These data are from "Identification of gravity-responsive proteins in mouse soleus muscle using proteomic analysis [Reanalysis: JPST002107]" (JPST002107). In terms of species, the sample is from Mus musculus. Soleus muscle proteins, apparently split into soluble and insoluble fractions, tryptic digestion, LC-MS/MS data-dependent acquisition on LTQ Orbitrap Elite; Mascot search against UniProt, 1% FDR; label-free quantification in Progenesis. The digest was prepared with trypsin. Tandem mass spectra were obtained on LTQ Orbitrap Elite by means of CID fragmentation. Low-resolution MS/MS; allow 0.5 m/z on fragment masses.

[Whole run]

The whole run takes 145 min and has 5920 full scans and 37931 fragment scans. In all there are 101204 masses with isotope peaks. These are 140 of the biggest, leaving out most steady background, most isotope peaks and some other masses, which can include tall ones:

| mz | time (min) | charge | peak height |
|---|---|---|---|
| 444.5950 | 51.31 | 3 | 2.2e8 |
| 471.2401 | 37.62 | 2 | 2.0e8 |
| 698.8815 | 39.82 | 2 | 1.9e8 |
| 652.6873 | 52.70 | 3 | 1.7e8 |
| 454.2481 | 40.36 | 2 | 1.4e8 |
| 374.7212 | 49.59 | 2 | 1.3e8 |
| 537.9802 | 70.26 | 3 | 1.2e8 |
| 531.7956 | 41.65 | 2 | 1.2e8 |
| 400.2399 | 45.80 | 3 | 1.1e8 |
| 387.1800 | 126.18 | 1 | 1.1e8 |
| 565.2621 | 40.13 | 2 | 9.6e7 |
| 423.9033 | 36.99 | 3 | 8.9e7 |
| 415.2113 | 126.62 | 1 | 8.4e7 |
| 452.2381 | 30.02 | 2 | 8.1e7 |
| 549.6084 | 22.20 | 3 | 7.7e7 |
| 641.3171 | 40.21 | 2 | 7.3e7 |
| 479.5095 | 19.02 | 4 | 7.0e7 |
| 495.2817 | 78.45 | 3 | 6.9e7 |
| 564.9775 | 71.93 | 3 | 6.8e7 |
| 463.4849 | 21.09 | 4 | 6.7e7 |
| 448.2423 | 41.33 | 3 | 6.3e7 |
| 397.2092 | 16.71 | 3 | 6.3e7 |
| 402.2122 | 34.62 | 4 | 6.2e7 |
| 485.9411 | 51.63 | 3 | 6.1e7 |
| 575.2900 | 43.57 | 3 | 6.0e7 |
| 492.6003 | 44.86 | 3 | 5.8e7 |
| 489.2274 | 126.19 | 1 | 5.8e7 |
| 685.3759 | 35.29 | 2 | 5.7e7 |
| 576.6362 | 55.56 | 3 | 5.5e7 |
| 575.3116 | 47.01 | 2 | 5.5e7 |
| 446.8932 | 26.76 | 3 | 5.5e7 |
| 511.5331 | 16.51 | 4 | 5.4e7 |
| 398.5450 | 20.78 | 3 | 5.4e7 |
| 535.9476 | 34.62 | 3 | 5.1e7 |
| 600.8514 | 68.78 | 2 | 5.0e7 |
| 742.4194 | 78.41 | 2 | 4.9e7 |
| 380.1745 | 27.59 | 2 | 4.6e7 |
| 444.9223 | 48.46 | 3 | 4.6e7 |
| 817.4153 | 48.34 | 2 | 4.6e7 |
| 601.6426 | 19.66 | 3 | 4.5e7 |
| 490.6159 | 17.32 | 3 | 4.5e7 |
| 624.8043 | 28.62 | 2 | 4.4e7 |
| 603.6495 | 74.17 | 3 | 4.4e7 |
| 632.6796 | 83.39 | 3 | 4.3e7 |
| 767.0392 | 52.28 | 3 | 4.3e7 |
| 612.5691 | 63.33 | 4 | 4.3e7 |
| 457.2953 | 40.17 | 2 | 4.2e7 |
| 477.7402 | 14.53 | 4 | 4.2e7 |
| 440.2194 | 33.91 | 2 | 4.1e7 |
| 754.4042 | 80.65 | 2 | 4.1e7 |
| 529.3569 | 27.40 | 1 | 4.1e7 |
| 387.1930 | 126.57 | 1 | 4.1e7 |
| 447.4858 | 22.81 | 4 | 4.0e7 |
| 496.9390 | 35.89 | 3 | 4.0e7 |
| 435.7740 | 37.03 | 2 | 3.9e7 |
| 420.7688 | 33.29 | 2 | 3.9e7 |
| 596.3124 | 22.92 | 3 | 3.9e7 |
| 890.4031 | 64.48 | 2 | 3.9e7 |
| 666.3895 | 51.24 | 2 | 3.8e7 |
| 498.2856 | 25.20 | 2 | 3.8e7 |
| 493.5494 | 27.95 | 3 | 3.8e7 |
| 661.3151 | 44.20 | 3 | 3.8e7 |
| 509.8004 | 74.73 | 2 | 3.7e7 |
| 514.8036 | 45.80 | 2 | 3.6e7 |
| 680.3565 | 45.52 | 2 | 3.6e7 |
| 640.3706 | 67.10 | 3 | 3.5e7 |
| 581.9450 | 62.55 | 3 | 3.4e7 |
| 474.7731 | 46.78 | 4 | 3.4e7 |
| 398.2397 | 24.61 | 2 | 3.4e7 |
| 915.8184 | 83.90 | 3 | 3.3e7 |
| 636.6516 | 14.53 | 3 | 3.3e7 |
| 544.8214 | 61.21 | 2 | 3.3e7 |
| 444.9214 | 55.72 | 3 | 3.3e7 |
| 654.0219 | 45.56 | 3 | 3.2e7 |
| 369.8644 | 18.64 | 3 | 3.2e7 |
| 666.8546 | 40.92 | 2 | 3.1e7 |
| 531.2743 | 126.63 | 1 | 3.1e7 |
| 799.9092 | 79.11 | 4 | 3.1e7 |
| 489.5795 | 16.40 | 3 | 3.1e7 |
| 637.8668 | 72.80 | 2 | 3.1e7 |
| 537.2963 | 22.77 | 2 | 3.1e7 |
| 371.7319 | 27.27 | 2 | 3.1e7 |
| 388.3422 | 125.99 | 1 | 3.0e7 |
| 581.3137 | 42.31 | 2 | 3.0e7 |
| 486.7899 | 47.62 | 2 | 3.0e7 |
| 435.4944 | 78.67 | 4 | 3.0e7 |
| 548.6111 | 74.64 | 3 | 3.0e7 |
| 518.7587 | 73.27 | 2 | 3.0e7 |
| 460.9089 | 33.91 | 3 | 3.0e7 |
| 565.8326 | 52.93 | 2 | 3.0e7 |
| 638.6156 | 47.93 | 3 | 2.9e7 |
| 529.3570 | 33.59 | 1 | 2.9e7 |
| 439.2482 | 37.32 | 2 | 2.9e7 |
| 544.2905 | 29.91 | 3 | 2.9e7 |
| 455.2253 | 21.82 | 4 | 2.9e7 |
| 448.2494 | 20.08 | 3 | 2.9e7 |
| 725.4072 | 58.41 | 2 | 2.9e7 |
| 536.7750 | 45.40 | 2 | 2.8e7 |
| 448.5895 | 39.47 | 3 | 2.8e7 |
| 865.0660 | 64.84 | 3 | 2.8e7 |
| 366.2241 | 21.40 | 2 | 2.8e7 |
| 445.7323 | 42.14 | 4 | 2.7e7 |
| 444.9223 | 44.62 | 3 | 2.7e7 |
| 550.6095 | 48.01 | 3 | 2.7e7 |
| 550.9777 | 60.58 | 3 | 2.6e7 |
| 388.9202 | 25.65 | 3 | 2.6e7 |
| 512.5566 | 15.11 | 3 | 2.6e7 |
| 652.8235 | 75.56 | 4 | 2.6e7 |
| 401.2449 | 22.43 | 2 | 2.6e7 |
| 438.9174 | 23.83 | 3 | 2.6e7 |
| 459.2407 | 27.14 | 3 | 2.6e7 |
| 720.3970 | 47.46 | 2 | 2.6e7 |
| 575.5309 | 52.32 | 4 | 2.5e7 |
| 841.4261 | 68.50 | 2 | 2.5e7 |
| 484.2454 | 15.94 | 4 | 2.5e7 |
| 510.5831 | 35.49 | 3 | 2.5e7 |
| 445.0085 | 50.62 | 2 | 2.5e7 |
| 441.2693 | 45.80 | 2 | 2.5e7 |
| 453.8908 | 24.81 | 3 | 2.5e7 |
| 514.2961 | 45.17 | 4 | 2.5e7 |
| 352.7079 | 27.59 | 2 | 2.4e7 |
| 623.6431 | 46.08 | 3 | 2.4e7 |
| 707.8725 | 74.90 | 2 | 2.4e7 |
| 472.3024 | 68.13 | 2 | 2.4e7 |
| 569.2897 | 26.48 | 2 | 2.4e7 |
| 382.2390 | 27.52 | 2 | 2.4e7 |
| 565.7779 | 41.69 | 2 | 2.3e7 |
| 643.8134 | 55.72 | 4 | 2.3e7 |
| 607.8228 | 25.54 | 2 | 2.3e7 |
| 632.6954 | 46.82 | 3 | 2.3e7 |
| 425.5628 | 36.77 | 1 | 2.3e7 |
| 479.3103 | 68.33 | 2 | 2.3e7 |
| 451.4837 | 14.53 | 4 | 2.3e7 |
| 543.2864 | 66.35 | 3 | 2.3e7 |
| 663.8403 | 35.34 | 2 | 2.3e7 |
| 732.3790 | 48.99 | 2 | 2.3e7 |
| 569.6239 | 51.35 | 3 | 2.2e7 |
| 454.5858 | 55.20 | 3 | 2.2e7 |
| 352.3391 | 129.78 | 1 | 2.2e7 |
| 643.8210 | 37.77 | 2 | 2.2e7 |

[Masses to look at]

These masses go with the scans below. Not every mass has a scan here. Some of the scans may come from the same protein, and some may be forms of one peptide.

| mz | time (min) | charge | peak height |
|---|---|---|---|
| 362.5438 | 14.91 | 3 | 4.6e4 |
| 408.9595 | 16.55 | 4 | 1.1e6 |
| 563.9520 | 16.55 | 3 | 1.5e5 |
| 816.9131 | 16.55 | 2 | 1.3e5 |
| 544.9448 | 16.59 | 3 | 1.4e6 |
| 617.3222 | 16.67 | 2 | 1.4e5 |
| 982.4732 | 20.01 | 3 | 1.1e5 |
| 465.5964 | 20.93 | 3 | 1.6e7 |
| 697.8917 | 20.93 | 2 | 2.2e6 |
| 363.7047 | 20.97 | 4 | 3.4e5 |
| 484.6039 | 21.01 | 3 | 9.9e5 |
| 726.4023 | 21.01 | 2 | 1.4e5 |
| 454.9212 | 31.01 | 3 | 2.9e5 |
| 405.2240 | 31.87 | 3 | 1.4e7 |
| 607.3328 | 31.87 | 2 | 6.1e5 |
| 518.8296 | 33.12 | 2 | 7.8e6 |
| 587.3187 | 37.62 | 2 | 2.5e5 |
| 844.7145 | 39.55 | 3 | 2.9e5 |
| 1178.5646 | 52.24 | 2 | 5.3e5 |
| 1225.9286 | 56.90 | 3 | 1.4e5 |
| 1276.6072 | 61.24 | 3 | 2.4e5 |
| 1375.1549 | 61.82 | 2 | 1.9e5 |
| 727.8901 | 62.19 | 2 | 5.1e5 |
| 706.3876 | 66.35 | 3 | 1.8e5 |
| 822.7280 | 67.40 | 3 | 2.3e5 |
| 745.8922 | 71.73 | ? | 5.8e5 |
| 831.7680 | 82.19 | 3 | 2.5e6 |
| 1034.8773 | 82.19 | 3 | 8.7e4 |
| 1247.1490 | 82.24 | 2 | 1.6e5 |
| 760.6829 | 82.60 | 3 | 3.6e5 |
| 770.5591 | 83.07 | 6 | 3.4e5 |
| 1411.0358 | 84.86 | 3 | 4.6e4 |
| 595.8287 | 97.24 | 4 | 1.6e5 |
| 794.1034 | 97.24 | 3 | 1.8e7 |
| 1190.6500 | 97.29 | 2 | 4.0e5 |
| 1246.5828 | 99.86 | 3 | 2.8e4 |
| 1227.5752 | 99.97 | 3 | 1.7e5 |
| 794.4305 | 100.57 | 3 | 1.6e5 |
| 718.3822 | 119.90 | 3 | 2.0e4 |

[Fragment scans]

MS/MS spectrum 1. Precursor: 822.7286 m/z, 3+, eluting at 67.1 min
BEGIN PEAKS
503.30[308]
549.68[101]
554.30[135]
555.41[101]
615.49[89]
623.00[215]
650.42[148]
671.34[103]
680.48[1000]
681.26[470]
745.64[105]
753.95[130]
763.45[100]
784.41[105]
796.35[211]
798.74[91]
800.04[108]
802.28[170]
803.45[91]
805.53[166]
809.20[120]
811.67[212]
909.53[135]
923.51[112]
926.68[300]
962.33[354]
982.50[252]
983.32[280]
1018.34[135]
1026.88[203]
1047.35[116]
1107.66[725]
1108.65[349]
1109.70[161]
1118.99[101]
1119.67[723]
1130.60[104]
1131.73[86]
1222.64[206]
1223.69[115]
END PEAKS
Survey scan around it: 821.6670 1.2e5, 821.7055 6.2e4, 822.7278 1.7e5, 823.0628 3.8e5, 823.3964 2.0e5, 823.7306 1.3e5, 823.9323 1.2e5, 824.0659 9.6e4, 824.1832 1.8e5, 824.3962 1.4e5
What each peak is: 503.30 = y4; 650.42 = y5; 763.45 = y6; 923.51 = y7; 1107.66 = y9; 554.30 = y9 2+; 1222.64 = y10; 753.95 = y12 2+; 926.68 = y15 2+; 962.33 = y16 2+; 1026.88 = y17 2+; 1118.99 = y19 2+; 615.49 = b6; 549.68 = b10 2+; 623.00 = b11 2+; 680.48 = b12 2+; 982.50 = b17 2+; 1108.65 = y9 isotope; 1223.69 = y10 isotope
Match: TKGKEAPFTHFDPSC[Carbamidomethyl]LFPAC[Carbamidomethyl]R
Match confidence: confident, 99%
From: Carbonic anhydrase 3 (Ca3, P16015)

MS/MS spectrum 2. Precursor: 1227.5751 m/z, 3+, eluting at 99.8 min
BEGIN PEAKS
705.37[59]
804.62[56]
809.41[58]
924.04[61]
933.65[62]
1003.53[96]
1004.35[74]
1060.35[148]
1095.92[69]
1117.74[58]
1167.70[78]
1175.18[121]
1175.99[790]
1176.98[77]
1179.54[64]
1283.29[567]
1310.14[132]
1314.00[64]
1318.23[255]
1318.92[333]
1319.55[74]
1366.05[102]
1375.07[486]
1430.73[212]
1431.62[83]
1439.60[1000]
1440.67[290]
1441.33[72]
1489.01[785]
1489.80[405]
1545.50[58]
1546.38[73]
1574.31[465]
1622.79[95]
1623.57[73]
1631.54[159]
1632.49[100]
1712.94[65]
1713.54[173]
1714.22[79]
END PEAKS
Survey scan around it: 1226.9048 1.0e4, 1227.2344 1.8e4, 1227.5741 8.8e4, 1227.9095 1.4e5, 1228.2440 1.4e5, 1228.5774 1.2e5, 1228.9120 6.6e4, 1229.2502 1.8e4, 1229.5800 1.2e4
What each peak is: 1003.53 = y17 2+; 1060.35 = y18 2+; 1095.92 = y19 2+; 1175.99 = y20 2+; 1318.23 = y23 2+; 1375.07 = y24 2+; 1439.60 = y25 2+; 1489.01 = y26 2+; 1545.50 = y27 2+; 1631.54 = y29 2+; 1712.94 = y30 2+; 804.62 = b8; 933.65 = b9; 1117.74 = b11; 1167.70 = b22-H2O 2+; 1366.05 = y24-H2O 2+ or y24-NH3 2+
Match: AGQYDGLVELATIC[Carbamidomethyl]ALC[Carbamidomethyl]NDSSLDFNETKGVYEK
Match confidence: fairly confident, 90%
From: Sarcoplasmic/endoplasmic reticulum calcium ATPase 1 (Atp2a1, Q8R429)

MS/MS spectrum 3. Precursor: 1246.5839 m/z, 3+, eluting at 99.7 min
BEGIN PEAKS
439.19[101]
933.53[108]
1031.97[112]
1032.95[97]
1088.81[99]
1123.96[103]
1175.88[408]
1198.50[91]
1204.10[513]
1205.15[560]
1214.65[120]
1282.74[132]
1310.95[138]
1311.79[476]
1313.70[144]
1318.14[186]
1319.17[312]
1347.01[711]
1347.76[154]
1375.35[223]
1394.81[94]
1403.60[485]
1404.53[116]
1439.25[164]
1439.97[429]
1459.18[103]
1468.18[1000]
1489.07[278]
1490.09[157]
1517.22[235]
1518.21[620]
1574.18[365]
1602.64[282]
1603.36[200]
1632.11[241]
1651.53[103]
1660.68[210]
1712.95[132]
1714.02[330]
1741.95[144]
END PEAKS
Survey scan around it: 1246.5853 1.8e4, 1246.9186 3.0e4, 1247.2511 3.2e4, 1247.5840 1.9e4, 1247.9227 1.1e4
What each peak is: 439.19 = y3; 1214.65 = y10; 1031.97 = y17 2+; 1088.81 = y18 2+; 1123.96 = y19 2+; 1310.95 = y22 2+; 1347.01 = y23 2+; 1403.60 = y24 2+; 1517.22 = y26 2+; 1574.18 = y27 2+; 1602.64 = y28 2+; 933.53 = b9; 1313.70 = b13-H2O; 1204.10 = y20 2+ or y31 3+
Match: AGQYDGLVELATIC[Carbamidomethyl]ALC[Carbamidomethyl]NDSSLD[Carbamidomethyl]FNETKGVYEK
Match confidence: doubtful, 10%
Alternative assignments: AGQYDGLVELATIC[Carbamidomethyl]ALC[Carbamidomethyl]ND[Carbamidomethyl]SSLDFNETKGVYEK (doubtful, 10%); AGQYDGLVELATIC[Carbamidomethyl]ALC[Carbamidomethyl]NDSSLDFNETK[Carbamidomethyl]GVYEK (doubtful, 10%); something unlisted (leaning, 70%)
Positional isomers that this scan does not fully resolve.
From: Sarcoplasmic/endoplasmic reticulum calcium ATPase 1 (Atp2a1, Q8R429), if the peptide is right

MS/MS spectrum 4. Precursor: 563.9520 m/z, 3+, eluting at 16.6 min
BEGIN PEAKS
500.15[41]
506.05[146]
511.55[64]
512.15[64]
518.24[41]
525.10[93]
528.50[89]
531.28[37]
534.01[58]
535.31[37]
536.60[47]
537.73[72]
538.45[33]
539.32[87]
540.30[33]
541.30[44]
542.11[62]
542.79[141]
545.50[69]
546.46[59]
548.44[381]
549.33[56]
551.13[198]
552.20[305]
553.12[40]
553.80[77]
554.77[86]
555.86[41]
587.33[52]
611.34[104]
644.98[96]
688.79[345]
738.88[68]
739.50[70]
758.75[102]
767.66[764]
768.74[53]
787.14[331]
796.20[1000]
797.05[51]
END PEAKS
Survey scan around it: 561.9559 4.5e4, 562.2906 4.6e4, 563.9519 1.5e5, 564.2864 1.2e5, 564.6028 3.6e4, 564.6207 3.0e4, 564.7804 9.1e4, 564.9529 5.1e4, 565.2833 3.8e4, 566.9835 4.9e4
What each peak is: 644.98 = y10 2+; 688.79 = y11 2+; 767.66 = y13 2+; 796.20 = y14 2+; 506.05 = b14 3+ or y13-H2O 3+
Match: VGGTSDVEVNEK[Carbamidomethyl]KDR
Match confidence: doubtful, 20%
Alternative assignments: VGGTSDVEVNEKK[Carbamidomethyl]DR (doubtful, 15%); VGGTSDVE[Carbamidomethyl]VNEKKDR (doubtful, 15%); VGGTSDVEVNE[Carbamidomethyl]KKDR (doubtful, 15%); something unlisted (doubtful, 35%)
Positional isomers that this scan does not fully resolve.
From: 60 kDa heat shock protein, mitochondrial (Hspd1, P63038), if the peptide is right

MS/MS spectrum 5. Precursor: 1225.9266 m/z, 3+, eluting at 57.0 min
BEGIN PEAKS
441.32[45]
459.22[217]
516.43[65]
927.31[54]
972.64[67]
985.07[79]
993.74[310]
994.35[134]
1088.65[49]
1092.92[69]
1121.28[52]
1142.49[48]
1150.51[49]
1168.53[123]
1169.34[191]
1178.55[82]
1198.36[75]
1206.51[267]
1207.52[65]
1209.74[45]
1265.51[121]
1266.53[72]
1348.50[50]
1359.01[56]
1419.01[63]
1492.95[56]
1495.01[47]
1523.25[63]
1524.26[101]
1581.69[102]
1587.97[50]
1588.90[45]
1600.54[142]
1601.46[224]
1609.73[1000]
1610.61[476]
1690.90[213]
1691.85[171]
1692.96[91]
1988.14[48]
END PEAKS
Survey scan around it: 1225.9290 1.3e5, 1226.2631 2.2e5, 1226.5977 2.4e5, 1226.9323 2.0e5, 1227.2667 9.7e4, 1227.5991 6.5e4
What each peak is: -
Match: unidentified

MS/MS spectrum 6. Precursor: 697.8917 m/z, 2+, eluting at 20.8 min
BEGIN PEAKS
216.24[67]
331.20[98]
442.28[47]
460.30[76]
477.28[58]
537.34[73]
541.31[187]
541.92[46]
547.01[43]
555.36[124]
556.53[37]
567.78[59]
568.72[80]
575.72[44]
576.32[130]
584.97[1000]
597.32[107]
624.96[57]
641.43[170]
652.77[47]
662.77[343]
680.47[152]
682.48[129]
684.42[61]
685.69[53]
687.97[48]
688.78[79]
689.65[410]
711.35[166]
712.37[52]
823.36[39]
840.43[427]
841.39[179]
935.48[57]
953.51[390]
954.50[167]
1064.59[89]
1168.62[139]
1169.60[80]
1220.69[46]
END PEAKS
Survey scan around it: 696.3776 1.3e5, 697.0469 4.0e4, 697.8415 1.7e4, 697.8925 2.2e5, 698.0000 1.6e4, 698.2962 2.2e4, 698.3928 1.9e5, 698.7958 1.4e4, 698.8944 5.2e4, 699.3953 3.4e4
What each peak is: 331.20 = y3; 460.30 = y4; 597.32 = y5; 711.35 = y6; 840.43 = y7; 953.51 = y8; 477.28 = y8 2+; 541.31 = y9 2+; 1168.62 = y10; 584.97 = y10 2+; 641.43 = y11 2+; 555.36 = b5; 684.42 = b6; 1064.59 = b9; 1220.69 = b11; 823.36 = y7-NH3; 537.34 = b5-H2O; 556.53 = b5 isotope; 712.37 = y6 isotope; 841.39 = y7 isotope; 954.50 = y8 isotope; 1169.60 = y10 isotope
Match: IISKIENHEGVR
Match confidence: confident, 99%
From: Pyruvate kinase PKM (Pkm, P52480)

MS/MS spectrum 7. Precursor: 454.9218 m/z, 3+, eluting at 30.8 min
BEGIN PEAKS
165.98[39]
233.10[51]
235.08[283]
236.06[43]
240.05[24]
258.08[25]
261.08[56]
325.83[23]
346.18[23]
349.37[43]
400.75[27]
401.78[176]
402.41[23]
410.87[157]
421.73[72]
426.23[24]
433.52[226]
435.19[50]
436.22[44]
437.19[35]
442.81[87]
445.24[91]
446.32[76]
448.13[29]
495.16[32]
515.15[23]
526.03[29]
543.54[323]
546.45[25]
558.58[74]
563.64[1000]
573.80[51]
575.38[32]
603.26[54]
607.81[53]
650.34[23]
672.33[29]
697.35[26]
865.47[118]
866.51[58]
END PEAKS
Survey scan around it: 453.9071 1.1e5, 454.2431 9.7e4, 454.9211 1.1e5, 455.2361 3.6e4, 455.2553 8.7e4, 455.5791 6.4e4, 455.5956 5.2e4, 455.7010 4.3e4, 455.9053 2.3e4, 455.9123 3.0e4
What each peak is: 563.64 = y5; 410.87 = y7 2+; 603.26 = y10 2+; 543.54 = b5; 401.78 = y7-H2O 2+
Match: SALRDEKGALFR
Match confidence: confident, 99%
From: Acyl-coenzyme A thioesterase 2, mitochondrial (Acot2, Q9QYR9)

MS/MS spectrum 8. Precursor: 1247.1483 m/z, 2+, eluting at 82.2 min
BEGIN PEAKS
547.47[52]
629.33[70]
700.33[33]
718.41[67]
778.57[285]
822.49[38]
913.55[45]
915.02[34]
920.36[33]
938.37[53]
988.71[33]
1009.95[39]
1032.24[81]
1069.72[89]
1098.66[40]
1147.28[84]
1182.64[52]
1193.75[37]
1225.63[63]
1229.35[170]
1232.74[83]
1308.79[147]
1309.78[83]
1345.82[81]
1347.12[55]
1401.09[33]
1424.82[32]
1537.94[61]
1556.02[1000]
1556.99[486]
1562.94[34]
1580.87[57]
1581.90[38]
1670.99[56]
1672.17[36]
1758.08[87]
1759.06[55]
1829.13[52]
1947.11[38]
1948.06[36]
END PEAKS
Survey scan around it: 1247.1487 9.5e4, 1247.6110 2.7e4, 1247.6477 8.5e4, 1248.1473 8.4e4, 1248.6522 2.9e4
What each peak is: 547.47 = y5; 913.55 = y9; 1069.72 = y10; 1232.74 = y11; 1345.82 = y12; 1556.02 = y14; 778.57 = y14 2+; 1670.99 = y15; 1758.08 = y16; 1829.13 = y17; 915.02 = y17 2+; 988.71 = y18 2+; 1032.24 = y19 2+; 1147.28 = y21 2+; 1182.64 = y22 2+; 938.37 = b9; 1424.82 = b13; 1580.87 = b14; 1947.11 = b18; 1537.94 = y14-H2O; 718.41 = b7-H2O; 920.36 = b9-H2O; 1562.94 = b14-H2O; 1556.99 = y14 isotope; 1581.90 = b14 isotope; 1672.17 = y15 isotope; 1948.06 = b18 isotope
Match: EATESFASDPILYRPVAVALDTK
Match confidence: confident, 99%
From: Pyruvate kinase PKM (Pkm, P52480)

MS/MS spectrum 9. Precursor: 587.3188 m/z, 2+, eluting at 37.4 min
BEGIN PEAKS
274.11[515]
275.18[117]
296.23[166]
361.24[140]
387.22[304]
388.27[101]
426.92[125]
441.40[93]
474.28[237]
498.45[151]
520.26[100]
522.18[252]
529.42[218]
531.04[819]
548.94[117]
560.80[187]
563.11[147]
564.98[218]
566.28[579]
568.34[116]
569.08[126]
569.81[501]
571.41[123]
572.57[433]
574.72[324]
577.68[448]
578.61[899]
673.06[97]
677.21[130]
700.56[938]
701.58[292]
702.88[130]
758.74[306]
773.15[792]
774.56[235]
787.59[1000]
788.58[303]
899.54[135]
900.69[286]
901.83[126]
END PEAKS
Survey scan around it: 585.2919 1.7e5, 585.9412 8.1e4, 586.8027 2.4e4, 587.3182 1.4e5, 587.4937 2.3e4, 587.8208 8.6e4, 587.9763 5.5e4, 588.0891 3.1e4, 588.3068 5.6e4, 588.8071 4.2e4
What each peak is: -
Match: no peptide assigned

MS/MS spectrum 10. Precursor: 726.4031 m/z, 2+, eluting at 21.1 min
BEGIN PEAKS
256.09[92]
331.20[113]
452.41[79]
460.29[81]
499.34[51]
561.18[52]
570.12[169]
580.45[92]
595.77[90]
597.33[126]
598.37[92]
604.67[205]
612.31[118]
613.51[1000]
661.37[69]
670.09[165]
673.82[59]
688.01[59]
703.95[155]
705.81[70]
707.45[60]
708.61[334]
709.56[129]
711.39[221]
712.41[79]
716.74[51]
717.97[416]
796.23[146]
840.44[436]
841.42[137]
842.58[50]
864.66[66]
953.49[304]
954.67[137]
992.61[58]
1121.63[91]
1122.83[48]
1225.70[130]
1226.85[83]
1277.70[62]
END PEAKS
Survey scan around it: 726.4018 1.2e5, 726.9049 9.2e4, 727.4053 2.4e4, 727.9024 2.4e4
Relative to scan 6, this peptide measures about 57.02 Da heavier. Shared peaks include scan 6's y3, y4, y5, y6, y7 and y8. Moved by the same mass, divided by the ion's charge: scan 6's b5 to 612.31, b9 to 1121.63, b11 to 1277.70, y9 2+ to 570.12, y10 to 1225.70.
What each peak is: 331.20 = y3; 460.29 = y4; 597.33 = y5; 711.39 = y6; 840.44 = y7; 953.49 = y8; 570.12 = y9 2+; 1225.70 = y10; 613.51 = y10 2+; 670.09 = y11 2+; 499.34 = b4; 612.31 = b5; 992.61 = b8; 1121.63 = b9; 1277.70 = b11; 712.41 = y6 isotope; 841.42 = y7 isotope; 954.67 = y8 isotope; 1226.85 = y10 isotope
Match: IISK[Carbamidomethyl]IENHEGVR
Match confidence: fairly confident, 90%
From: Pyruvate kinase PKM (Pkm, P52480)

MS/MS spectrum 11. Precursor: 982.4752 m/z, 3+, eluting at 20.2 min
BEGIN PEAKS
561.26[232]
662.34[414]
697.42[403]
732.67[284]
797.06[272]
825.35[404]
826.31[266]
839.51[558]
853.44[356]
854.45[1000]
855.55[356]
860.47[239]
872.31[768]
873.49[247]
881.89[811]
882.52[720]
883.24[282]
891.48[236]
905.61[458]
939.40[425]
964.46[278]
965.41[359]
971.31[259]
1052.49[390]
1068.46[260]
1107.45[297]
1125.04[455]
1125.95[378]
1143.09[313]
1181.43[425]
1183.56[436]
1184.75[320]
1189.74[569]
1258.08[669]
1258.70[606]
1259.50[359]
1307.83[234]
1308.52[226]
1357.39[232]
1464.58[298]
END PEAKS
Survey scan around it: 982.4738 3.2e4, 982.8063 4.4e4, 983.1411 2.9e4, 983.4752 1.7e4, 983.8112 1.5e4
What each peak is: 825.35 = y7; 1068.46 = y10; 881.89 = b17 2+; 939.40 = b18 2+; 1183.56 = y11 or y23 2+; 826.31 = y7 isotope
Match: KPRPTRAEGSDVANAVLDGADC[Carbamidomethyl]IM[Oxidation]LSGE
Match confidence: tentative, 60%
Alternative assignments: something unlisted (tentative, 40%)
From: Pyruvate kinase PKM (Pkm, P52480), if the peptide is right

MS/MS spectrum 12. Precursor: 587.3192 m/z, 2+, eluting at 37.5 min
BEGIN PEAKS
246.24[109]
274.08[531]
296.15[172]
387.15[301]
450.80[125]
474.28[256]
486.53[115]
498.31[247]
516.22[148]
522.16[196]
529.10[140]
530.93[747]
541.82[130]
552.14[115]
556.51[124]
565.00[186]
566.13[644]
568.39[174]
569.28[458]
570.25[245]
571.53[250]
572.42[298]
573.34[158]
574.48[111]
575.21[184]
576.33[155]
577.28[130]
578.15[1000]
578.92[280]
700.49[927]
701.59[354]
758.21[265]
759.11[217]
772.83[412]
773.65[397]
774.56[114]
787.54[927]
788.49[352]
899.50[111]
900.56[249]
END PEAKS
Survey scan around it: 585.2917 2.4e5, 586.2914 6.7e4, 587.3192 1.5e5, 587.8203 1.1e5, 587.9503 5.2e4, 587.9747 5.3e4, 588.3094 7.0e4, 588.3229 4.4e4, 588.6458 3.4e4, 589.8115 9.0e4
What each peak is: 787.54 = y8; 900.56 = y9; 450.80 = y9 2+; 530.93 = y10 2+; 274.08 = b2; 387.15 = b3; 516.22 = b4; 498.31 = b4-H2O; 246.24 = a2; 578.15 = p-H2O 2+; 788.49 = y8 isotope
Match: LC[Carbamidomethyl]IEGNIAVGK
Match confidence: doubtful, 35%
Alternative assignments: something unlisted (leaning, 65%)

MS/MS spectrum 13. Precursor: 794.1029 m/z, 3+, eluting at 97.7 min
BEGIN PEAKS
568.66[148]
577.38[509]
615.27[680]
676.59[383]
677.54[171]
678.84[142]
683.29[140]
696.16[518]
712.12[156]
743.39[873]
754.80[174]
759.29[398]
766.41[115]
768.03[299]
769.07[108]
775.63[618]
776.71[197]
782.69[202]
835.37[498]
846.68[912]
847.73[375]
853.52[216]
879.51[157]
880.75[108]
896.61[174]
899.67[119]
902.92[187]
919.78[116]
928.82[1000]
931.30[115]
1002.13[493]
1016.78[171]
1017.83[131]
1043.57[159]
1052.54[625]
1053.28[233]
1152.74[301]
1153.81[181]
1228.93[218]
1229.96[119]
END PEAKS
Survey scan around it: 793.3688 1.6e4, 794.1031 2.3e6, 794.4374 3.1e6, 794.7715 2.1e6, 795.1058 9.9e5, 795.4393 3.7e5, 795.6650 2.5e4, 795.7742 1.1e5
What each peak is: 676.59 = y6; 775.63 = y7; 846.68 = y8; 1016.78 = y10; 1228.93 = y12; 615.27 = y12 2+; 743.39 = y14 2+; 835.37 = y16 2+; 899.67 = y17 2+; 1052.54 = y20 2+; 896.61 = b8; 1152.74 = b10; 683.29 = b12 2+; 768.03 = b14 2+; 902.92 = b17 2+; 931.30 = b18 2+; 766.41 = b7-NH3; 879.51 = b8-NH3; 677.54 = y6 isotope; 776.71 = y7 isotope; 847.73 = y8 isotope; 1017.83 = y10 isotope; 1153.81 = b10 isotope; 1229.96 = y12 isotope
Match: YNTFGEALKQPDGIAVVGIFLK
Match confidence: confident, 99%
From: Carbonic anhydrase 3 (Ca3, P16015)

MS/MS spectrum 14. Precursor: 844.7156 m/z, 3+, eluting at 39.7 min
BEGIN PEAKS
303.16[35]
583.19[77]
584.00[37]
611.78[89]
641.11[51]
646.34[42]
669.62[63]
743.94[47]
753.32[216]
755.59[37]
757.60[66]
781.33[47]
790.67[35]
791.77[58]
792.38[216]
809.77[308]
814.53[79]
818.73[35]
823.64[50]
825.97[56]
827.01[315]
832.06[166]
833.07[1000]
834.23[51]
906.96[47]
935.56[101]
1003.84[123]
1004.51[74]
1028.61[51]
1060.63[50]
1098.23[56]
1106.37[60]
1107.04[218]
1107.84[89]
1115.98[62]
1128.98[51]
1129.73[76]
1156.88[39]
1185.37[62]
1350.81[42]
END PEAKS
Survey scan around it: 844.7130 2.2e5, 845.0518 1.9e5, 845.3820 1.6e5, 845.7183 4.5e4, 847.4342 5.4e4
What each peak is: 303.16 = y3; 755.59 = y7; 1028.61 = y10; 611.78 = y11 2+; 935.56 = y17 2+; 1003.84 = y18 2+; 1060.63 = y19 2+; 1128.98 = y20 2+; 781.33 = b13 2+; 646.34 = b5-NH3; 753.32 = b12 2+ or y20 3+
Match: QFHLHWGSSDDH[Carbamidomethyl]GSEHTVDGVK
Match confidence: doubtful, 20%
Alternative assignments: QFHLHWGSSDD[Carbamidomethyl]HGSEHTVDGVK (doubtful, 5%); QFHLHWGSSD[Carbamidomethyl]DHGSEHTVDGVK (doubtful, 5%); QFHLH[Carbamidomethyl]WGSSDDHGSEHTVDGVK (doubtful, 5%); something unlisted (leaning, 65%)
Positional isomers that this scan does not fully resolve.
From: Carbonic anhydrase 3 (Ca3, P16015), if the peptide is right

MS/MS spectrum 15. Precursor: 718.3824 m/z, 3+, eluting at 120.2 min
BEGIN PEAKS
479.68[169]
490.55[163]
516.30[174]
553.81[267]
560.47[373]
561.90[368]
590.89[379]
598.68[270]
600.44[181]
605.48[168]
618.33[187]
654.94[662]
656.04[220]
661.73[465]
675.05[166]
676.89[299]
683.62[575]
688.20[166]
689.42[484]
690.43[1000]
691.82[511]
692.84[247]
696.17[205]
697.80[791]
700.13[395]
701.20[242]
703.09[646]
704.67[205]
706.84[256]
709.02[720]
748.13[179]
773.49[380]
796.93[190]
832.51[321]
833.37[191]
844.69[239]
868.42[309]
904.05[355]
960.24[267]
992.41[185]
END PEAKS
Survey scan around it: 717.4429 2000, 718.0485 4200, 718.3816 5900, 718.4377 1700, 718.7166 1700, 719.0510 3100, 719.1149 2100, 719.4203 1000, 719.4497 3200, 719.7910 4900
What each peak is: 560.47 = y6; 773.49 = y9; 844.69 = y10; 479.68 = y11 2+; 696.17 = y14 2+; 748.13 = b15 2+; 868.42 = b18 2+; 904.05 = b19 2+
Match: TDAAVSFAK[Carbamyl]DFLAGGVAAAISK
Match confidence: doubtful, 35%
Alternative assignments: something unlisted (leaning, 65%)
From: ADP/ATP translocase 2 (Slc25a5, P51881), if the peptide is right

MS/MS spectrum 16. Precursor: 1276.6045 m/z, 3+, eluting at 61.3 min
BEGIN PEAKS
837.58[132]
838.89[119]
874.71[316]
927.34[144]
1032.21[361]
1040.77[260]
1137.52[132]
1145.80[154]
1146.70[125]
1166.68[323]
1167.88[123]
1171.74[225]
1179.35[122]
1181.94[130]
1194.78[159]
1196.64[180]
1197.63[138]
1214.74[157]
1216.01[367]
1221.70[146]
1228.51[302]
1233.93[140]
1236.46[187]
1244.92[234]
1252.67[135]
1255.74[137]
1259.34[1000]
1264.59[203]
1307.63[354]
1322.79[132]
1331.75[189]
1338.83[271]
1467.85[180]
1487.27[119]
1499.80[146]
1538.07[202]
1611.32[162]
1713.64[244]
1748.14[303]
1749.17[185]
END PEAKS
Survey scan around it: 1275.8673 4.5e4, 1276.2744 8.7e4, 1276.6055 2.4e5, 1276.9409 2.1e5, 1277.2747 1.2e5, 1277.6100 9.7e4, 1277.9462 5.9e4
What each peak is: 837.58 = y7; 1166.68 = y10; 1338.83 = y12; 1538.07 = y14; 1748.14 = y16; 874.71 = y16 2+; 1145.80 = y20 2+; 1307.63 = y22 2+; 1611.32 = y28 2+; 1233.93 = y32 3+; 1181.94 = b20 2+; 1331.75 = b23 2+; 1032.21 = b17-H2O 2+; 1322.79 = b23-H2O 2+; 1487.27 = b26-H2O 2+; 1713.64 = b30-H2O 2+; 1749.17 = y16 isotope
Match: EWGYASHN[Deamidated]GPDHWHELYPIAKGDNQSPIELHTK
Match confidence: tentative, 40%
Alternative assignments: EWGYASHNGPDHWHELYPIAKGDNQSPIELHTK via the M+1 peak (doubtful, 15%); EWGYASHNGPDHWHELYPIAKGDN[Deamidated]QSPIELHTK (doubtful, 10%); EWGYASHNGPDHWHELYPIAKGDNQ[Deamidated]SPIELHTK (doubtful, 5%); something unlisted (doubtful, 30%)
From: Carbonic anhydrase 3 (Ca3, P16015), if the peptide is right

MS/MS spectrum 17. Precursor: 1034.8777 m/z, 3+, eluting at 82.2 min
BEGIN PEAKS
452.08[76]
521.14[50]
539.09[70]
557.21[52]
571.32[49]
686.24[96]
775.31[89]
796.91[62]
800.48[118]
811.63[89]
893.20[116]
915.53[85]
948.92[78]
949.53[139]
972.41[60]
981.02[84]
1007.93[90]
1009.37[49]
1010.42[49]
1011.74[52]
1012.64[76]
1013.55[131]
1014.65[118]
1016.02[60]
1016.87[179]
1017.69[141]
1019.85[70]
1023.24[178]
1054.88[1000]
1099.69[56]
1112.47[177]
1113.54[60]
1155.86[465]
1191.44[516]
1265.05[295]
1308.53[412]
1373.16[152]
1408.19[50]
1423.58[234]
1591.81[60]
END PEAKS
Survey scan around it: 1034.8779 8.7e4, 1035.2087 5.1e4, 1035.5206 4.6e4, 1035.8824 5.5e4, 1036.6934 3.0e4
What each peak is: 571.32 = y5; 800.48 = y7; 915.53 = y8; 1099.69 = y10; 811.63 = y15 2+; 893.20 = y16 2+; 1054.88 = y19 2+; 1112.47 = y20 2+; 1155.86 = y21 2+; 1191.44 = y22 2+; 1265.05 = y23 2+; 1308.53 = y24 2+; 1373.16 = y25 2+; 1423.58 = y26 2+; 1408.19 = b26 2+; 557.21 = b5-H2O; 775.31 = b7-H2O; 949.53 = y17 2+ or y26 3+
Match: [Carbamidomethyl]-EATESFASDPILYRPVAVALDTKGPEIR
Match confidence: tentative, 50%
Alternative assignments: E[Carbamidomethyl]ATESFASDPILYRPVAVALDTKGPEIR (doubtful, 20%); something unlisted (doubtful, 30%)
Positional isomers that this scan does not fully resolve.
From: Pyruvate kinase PKM (Pkm, P52480), if the peptide is right

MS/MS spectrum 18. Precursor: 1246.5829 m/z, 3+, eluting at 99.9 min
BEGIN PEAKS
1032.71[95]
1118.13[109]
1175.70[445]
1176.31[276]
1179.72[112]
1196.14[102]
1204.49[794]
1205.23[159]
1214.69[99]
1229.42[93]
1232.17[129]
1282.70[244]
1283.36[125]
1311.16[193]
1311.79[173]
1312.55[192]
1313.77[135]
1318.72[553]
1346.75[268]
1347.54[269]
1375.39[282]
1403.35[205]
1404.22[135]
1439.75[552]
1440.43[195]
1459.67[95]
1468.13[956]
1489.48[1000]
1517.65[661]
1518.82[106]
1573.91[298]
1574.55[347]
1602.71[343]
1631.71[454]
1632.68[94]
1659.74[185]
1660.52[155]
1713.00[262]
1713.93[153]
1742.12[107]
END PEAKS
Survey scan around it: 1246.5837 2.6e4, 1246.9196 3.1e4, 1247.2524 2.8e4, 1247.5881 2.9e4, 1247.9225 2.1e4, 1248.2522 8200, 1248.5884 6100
What each peak is: -
Match: not identified

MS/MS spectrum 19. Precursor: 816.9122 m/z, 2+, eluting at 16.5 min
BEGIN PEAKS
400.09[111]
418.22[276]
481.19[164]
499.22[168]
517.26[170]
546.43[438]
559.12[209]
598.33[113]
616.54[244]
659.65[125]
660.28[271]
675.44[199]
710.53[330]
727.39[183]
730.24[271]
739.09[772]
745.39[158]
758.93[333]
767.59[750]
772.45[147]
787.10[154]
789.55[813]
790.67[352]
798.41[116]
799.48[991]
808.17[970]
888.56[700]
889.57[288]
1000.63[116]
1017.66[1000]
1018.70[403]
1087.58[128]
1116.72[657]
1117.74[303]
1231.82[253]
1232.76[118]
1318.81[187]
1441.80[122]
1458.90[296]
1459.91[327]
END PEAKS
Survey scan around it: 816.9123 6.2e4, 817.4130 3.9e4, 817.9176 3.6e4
What each peak is: 418.22 = y3; 546.43 = y4; 675.44 = y5; 789.55 = y6; 888.56 = y7; 1017.66 = y8; 1116.72 = y9; 559.12 = y9 2+; 1231.82 = y10; 1318.81 = y11; 660.28 = y11 2+; 710.53 = y12 2+; 739.09 = y13 2+; 767.59 = y14 2+; 517.26 = b6; 745.39 = b8; 1087.58 = b11; 1458.90 = b14; 772.45 = y6-NH3; 1000.63 = y8-NH3; 499.22 = b6-H2O; 598.33 = b7-H2O; 727.39 = b8-H2O; 1441.80 = b14-NH3; 616.54 = b7 or y10 2+; 730.24 = b14 2+ or y13-H2O 2+; 808.17 = p-H2O 2+; 790.67 = y6 isotope; 889.57 = y7 isotope; 1018.70 = y8 isotope; 1117.74 = y9 isotope; 1232.76 = y10 isotope
Match: VGGTSDVEVNEKKDR
Match confidence: confident, 99%
From: 60 kDa heat shock protein, mitochondrial (Hspd1, P63038)

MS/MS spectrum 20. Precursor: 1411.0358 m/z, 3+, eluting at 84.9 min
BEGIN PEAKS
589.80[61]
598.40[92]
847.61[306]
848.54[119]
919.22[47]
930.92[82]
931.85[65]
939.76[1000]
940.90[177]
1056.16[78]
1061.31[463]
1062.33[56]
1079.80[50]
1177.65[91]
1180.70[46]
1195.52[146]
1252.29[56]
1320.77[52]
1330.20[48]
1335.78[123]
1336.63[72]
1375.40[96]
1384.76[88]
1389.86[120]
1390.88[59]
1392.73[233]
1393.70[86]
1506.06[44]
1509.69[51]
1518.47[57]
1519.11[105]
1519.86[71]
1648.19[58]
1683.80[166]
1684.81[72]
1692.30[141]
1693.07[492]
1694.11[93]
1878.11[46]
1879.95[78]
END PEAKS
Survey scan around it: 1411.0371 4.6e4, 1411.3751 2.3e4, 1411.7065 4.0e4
What each peak is: 847.61 = y7; 919.22 = y17 2+; 1518.47 = y29 2+; 1648.19 = y32 2+; 1335.78 = y38 3+; 1195.52 = b11; 598.40 = b11 2+; 1878.11 = b18; 939.76 = b18 2+; 1061.31 = b21 2+; 1692.30 = b33 2+; 1683.80 = b33-NH3 2+ or b33-H2O 2+; 848.54 = y7 isotope
Match: KPRPTRAEGSDVANAVLDGADC[Carbamidomethyl]IMLSGETAKGDYPLEAVR via the M+1 peak
Match confidence: tentative, 45%
Alternative assignments: something unlisted (tentative, 55%)
From: Pyruvate kinase PKM (Pkm, P52480), if the peptide is right

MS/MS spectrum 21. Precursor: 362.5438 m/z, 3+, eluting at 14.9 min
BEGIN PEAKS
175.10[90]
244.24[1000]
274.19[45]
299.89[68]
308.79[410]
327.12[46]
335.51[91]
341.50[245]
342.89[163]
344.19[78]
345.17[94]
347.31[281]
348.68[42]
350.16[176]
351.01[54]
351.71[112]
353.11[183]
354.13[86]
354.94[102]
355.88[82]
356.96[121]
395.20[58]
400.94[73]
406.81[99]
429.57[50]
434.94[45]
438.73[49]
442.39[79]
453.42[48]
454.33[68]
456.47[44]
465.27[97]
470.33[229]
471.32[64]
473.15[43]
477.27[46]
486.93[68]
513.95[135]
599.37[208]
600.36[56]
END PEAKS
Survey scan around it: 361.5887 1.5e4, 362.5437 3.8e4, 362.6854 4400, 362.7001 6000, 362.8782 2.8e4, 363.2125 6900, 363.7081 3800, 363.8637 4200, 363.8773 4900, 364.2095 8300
What each peak is: 175.10 = y1; 274.19 = y2; 244.24 = y4 2+; 308.79 = y5 2+; 465.27 = y8 2+; 470.33 = b4; 599.37 = b5; 406.81 = b7 2+; 356.96 = p-H2O 3+; 471.32 = b4 isotope; 600.36 = b5 isotope
Match: RALEEGRVR
Match confidence: confident, 99%
From: Branched-chain-amino-acid aminotransferase, mitochondrial (Bcat2, O35855)

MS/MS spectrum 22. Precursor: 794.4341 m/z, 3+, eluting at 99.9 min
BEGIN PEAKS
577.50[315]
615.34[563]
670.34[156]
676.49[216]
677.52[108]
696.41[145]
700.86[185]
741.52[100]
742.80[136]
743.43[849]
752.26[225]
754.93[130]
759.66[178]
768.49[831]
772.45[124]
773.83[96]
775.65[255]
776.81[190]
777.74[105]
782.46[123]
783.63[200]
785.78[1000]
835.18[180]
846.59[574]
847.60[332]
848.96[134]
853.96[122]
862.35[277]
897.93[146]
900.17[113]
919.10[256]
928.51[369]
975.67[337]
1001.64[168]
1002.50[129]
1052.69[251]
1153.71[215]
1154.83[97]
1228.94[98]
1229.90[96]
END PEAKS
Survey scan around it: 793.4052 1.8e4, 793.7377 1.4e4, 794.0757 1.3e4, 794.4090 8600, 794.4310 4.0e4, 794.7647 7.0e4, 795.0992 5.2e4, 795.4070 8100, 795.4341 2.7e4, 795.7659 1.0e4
Against scan 13, this peptide measures about 0.99 Da heavier. The peaks in common include scan 13's b14 2+, y6, y7, y8, y12, y12 2+, y14 2+ and y17 2+.
What each peak is: 577.50 = y5; 676.49 = y6; 775.65 = y7; 846.59 = y8; 1228.94 = y12; 615.34 = y12 2+; 743.43 = y14 2+; 900.17 = y17 2+; 928.51 = y18 2+; 783.63 = b7; 1153.71 = b10; 768.49 = b14 2+; 759.66 = b14-H2O 2+; 1052.69 = y20 2+ or b20-H2O 2+; 677.52 = y6 isotope; 847.60 = y8 isotope; 1154.83 = b10 isotope
Match: YNTFGEALKQ[Deamidated]PDGIAVVGIFLK
Match confidence: leaning, 65%
Alternative assignments: something unlisted (doubtful, 35%)
From: Carbonic anhydrase 3 (Ca3, P16015), if the peptide is right

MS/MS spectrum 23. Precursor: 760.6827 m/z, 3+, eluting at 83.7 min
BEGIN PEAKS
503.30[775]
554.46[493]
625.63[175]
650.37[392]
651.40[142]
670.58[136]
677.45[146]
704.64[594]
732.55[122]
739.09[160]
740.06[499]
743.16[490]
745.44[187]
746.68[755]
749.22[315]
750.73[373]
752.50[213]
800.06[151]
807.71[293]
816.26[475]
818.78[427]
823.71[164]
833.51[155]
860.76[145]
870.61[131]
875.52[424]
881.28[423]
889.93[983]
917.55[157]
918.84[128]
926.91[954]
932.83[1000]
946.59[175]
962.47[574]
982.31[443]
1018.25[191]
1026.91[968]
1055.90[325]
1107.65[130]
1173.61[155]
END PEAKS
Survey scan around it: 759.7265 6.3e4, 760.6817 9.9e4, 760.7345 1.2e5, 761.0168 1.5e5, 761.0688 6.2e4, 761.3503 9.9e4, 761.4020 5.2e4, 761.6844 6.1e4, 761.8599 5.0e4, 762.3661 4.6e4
What each peak is: 503.30 = y4; 650.37 = y5; 1107.65 = y9; 554.46 = y9 2+; 926.91 = y15 2+; 1026.91 = y17 2+; 1173.61 = b10; 816.26 = b14 2+; 625.63 = b16 3+; 917.55 = y15-H2O 2+; 670.58 = b12-H2O 2+; 651.40 = y5 isotope
Match: [Carbamyl]-GKEAPFTHFDPSC[Carbamidomethyl]LFPAC[Carbamidomethyl]R
Match confidence: doubtful, 25%
Alternative assignments: GK[Carbamyl]EAPFTHFDPSC[Carbamidomethyl]LFPAC[Carbamidomethyl]R (doubtful, 15%); something unlisted (tentative, 60%)
Positional isomers that this scan does not fully resolve.
From: Carbonic anhydrase 3 (Ca3, P16015), if the peptide is right

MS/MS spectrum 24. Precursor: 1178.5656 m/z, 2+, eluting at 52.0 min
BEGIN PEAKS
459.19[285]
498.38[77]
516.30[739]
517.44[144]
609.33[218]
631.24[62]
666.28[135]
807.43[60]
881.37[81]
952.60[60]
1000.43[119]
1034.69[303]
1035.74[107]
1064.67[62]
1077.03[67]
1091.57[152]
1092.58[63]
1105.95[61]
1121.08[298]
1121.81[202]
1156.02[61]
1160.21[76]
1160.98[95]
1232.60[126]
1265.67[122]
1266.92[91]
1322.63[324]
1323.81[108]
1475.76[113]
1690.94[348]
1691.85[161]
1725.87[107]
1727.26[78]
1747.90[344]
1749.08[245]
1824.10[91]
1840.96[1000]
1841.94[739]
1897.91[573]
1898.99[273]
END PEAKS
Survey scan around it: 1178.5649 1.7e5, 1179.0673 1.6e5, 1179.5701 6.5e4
What each peak is: 516.30 = y5; 631.24 = y6; 881.37 = y8; 952.60 = y9; 1322.63 = y12; 1747.90 = y16; 1000.43 = y18 2+; 1064.67 = y19 2+; 1121.08 = y20 2+; 609.33 = b5; 1034.69 = b9; 1475.76 = b13; 1725.87 = b15; 1840.96 = b16; 1077.03 = b20 2+; 498.38 = y5-H2O; 517.44 = y5 isotope; 1035.74 = b9 isotope; 1323.81 = y12 isotope; 1749.08 = y16 isotope; 1841.94 = b16 isotope
Match: DIKHDPSLQPWSASYDPGSAK[Carbamidomethyl]
Match confidence: leaning, 65%
Alternative assignments: DIKHDPSLQPWSASYD[Carbamidomethyl]PGSAK (doubtful, 5%); something unlisted (doubtful, 30%)
Positional isomers that this scan does not fully resolve.
From: Carbonic anhydrase 3 (Ca3, P16015), if the peptide is right

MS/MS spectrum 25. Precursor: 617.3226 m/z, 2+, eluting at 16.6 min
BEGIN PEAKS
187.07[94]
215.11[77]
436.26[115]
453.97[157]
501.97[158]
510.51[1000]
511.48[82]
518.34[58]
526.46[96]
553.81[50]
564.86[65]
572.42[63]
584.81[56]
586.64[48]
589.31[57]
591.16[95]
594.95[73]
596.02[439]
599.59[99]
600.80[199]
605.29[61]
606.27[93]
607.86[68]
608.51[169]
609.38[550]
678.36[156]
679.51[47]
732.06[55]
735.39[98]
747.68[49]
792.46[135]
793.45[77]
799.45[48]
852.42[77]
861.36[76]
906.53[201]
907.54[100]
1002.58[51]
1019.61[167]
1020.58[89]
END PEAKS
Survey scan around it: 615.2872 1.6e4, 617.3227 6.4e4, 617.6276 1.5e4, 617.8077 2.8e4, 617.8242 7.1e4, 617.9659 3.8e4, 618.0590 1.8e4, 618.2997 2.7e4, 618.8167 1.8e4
What each peak is: 436.26 = y3; 678.36 = y5; 792.46 = y6; 906.53 = y7; 453.97 = y7 2+; 1019.61 = y8; 510.51 = y8 2+; 215.11 = b2; 1002.58 = y8-NH3; 187.07 = a2; 608.51 = p-H2O 2+; 679.51 = y5 isotope; 793.45 = y6 isotope; 907.54 = y7 isotope; 1020.58 = y8 isotope
Match: TILNNGK[Carbamidomethyl]TC[Carbamidomethyl]R
Match confidence: leaning, 75%
Alternative assignments: something unlisted (doubtful, 25%)
From: Carbonic anhydrase 3 (Ca3, P16015), if the peptide is right

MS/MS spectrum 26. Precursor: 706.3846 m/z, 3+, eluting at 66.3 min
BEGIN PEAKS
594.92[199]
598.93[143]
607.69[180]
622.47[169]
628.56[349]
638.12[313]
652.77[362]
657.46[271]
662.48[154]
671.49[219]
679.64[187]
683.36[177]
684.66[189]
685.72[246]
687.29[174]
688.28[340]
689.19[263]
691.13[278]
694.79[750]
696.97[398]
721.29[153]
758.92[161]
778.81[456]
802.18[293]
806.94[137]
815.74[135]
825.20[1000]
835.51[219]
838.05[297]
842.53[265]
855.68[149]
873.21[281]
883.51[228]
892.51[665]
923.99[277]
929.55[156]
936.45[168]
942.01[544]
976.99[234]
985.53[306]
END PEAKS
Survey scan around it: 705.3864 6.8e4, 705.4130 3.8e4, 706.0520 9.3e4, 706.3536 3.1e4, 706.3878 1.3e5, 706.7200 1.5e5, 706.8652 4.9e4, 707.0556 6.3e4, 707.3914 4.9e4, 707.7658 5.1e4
What each peak is: 842.53 = y7; 929.55 = y8; 671.49 = y11 2+; 778.81 = y13 2+; 892.51 = y15 2+; 942.01 = y16 2+; 628.56 = y16 3+; 985.53 = y17 2+; 594.92 = b10 2+; 638.12 = b11 2+; 936.45 = b16 2+
Match: FSVN[Deamidated]LDVKHFSPEELKVK
Match confidence: doubtful, 30%
Alternative assignments: something unlisted (leaning, 70%)
From: Alpha-crystallin B chain (Cryab, P23927), if the peptide is right

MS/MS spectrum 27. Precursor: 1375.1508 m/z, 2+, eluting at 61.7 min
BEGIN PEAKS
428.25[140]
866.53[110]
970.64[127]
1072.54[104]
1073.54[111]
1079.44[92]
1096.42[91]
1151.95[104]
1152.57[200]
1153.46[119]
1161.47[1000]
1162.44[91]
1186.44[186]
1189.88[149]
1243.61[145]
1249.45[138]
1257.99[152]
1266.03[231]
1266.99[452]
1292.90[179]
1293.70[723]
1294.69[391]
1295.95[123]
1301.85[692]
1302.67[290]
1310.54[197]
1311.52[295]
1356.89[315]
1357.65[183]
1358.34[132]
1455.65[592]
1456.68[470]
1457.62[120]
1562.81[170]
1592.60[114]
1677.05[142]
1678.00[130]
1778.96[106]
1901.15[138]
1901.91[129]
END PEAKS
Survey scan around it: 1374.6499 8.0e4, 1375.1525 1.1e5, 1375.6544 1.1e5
What each peak is: 428.25 = y4; 970.64 = y8; 1293.70 = y10; 1562.81 = y13; 1677.05 = y14; 1096.42 = y19 2+; 1189.88 = y20 2+; 1073.54 = b9; 1161.47 = b19 2+; 1266.99 = b21 2+; 1294.69 = y10 isotope; 1678.00 = y14 isotope
Match: AK[Carbamyl]EWGYASHNGPDHWHELYPIAK
Match confidence: doubtful, 25%
Alternative assignments: [Carbamyl]-AKEWGYASHNGPDHWHELYPIAK (doubtful, 10%); something unlisted (leaning, 65%)
Positional isomers that this scan does not fully resolve.
From: Carbonic anhydrase 3 (Ca3, P16015), if the peptide is right

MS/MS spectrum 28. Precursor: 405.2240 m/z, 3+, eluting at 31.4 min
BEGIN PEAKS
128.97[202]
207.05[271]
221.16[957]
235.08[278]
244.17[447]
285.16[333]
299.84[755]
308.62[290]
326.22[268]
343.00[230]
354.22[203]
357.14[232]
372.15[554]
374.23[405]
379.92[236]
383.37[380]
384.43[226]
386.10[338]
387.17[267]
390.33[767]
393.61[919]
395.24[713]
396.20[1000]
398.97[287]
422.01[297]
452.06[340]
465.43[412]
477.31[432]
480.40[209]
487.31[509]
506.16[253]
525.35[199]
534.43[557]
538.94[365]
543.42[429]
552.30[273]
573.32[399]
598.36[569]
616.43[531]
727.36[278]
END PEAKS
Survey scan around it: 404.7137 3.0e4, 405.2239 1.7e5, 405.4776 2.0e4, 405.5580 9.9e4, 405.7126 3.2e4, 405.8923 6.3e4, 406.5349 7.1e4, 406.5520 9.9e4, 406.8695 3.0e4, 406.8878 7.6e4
What each peak is: 374.23 = y3; 487.31 = y4; 616.43 = y5; 308.62 = y5 2+; 422.01 = y7 2+; 465.43 = y8 2+; 538.94 = y9 2+; 285.16 = b2; 372.15 = b3; 235.08 = b4 2+; 299.84 = b5 2+; 727.36 = b6; 534.43 = b9 2+; 525.35 = b9-H2O 2+
Match: HFSPEELKVK
Match confidence: confident, 99%
From: Alpha-crystallin B chain (Cryab, P23927)

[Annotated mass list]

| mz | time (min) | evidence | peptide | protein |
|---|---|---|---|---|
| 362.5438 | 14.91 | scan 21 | RALEEGRVR | Bcat2 |
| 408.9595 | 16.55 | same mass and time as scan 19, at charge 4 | VGGTSDVEVNEKKDR | Hspd1 |
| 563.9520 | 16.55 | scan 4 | VGGTSDVEVNEK[Carbamidomethyl]KDR (only a guess) | Hspd1, if the peptide is right |
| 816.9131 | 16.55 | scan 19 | VGGTSDVEVNEKKDR | Hspd1 |
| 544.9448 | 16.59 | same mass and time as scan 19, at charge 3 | VGGTSDVEVNEKKDR | Hspd1 |
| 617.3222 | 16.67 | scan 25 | TILNNGK[Carbamidomethyl]TC[Carbamidomethyl]R (uncertain) | Ca3, if the peptide is right |
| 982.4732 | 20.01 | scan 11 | KPRPTRAEGSDVANAVLDGADC[Carbamidomethyl]IM[Oxidation]LSGE (uncertain) | Pkm, if the peptide is right |
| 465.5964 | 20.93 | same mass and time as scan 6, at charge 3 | IISKIENHEGVR | Pkm |
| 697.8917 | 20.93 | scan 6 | IISKIENHEGVR | Pkm |
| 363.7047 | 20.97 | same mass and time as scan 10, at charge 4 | IISK[Carbamidomethyl]IENHEGVR | Pkm |
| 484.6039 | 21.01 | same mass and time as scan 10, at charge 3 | IISK[Carbamidomethyl]IENHEGVR | Pkm |
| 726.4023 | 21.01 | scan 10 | IISK[Carbamidomethyl]IENHEGVR | Pkm |
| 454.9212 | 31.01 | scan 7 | SALRDEKGALFR | Acot2 |
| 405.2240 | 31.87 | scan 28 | HFSPEELKVK | Cryab |
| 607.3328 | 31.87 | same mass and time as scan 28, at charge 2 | HFSPEELKVK | Cryab |
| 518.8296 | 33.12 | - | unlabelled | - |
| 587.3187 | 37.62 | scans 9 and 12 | LC[Carbamidomethyl]IEGNIAVGK (only a guess) | - |
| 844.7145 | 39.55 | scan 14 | QFHLHWGSSDDH[Carbamidomethyl]GSEHTVDGVK (only a guess) | Ca3, if the peptide is right |
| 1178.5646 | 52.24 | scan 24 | DIKHDPSLQPWSASYDPGSAK[Carbamidomethyl] (uncertain) | Ca3, if the peptide is right |
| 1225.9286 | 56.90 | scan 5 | unlabelled | - |
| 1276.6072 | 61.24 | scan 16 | EWGYASHN[Deamidated]GPDHWHELYPIAKGDNQSPIELHTK (only a guess) | Ca3, if the peptide is right |
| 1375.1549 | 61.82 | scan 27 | AK[Carbamyl]EWGYASHNGPDHWHELYPIAK (only a guess) | Ca3, if the peptide is right |
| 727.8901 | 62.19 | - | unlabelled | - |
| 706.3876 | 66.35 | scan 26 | FSVN[Deamidated]LDVKHFSPEELKVK (only a guess) | Cryab, if the peptide is right |
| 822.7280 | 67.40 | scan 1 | TKGKEAPFTHFDPSC[Carbamidomethyl]LFPAC[Carbamidomethyl]R | Ca3 |
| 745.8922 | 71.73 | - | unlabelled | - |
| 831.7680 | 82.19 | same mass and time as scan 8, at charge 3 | EATESFASDPILYRPVAVALDTK | Pkm |
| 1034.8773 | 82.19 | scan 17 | [Carbamidomethyl]-EATESFASDPILYRPVAVALDTKGPEIR (uncertain) | Pkm, if the peptide is right |
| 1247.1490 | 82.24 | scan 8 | EATESFASDPILYRPVAVALDTK | Pkm |
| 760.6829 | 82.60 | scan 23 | [Carbamyl]-GKEAPFTHFDPSC[Carbamidomethyl]LFPAC[Carbamidomethyl]R (only a guess) | Ca3, if the peptide is right |
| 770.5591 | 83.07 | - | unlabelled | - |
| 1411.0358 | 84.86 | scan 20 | KPRPTRAEGSDVANAVLDGADC[Carbamidomethyl]IMLSGETAKGDYPLEAVR via the M+1 peak (only a guess) | Pkm, if the peptide is right |
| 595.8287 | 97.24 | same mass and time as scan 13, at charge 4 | YNTFGEALKQPDGIAVVGIFLK | Ca3 |
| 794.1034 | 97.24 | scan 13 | YNTFGEALKQPDGIAVVGIFLK | Ca3 |
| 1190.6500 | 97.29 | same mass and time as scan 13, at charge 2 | YNTFGEALKQPDGIAVVGIFLK | Ca3 |
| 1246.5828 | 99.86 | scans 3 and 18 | AGQYDGLVELATIC[Carbamidomethyl]ALC[Carbamidomethyl]NDSSLD[Carbamidomethyl]FNETKGVYEK (only a guess) | Atp2a1, if the peptide is right |
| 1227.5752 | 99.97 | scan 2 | AGQYDGLVELATIC[Carbamidomethyl]ALC[Carbamidomethyl]NDSSLDFNETKGVYEK | Atp2a1 |
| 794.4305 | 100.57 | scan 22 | YNTFGEALKQ[Deamidated]PDGIAVVGIFLK (uncertain) | Ca3, if the peptide is right |
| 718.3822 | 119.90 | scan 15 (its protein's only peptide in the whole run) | TDAAVSFAK[Carbamyl]DFLAGGVAAAISK (only a guess) | Slc25a5, if the peptide is right (rests on one peptide) |

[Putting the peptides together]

- Scans 1 and 13: 2 peptides of Carbonic anhydrase 3 (Ca3, P16015). These scans cover residues 127-148 and 168-188 of its 260 residues. Scans 14, 16, 22, 23, 24, 25 and 27 may belong here too.
- Scans 6, 8 and 10: 2 peptides of Pyruvate kinase PKM (Pkm, P52480). These scans cover residues 93-115 and 267-278 of its 531 residues. Scans 11, 17 and 20 may belong here too.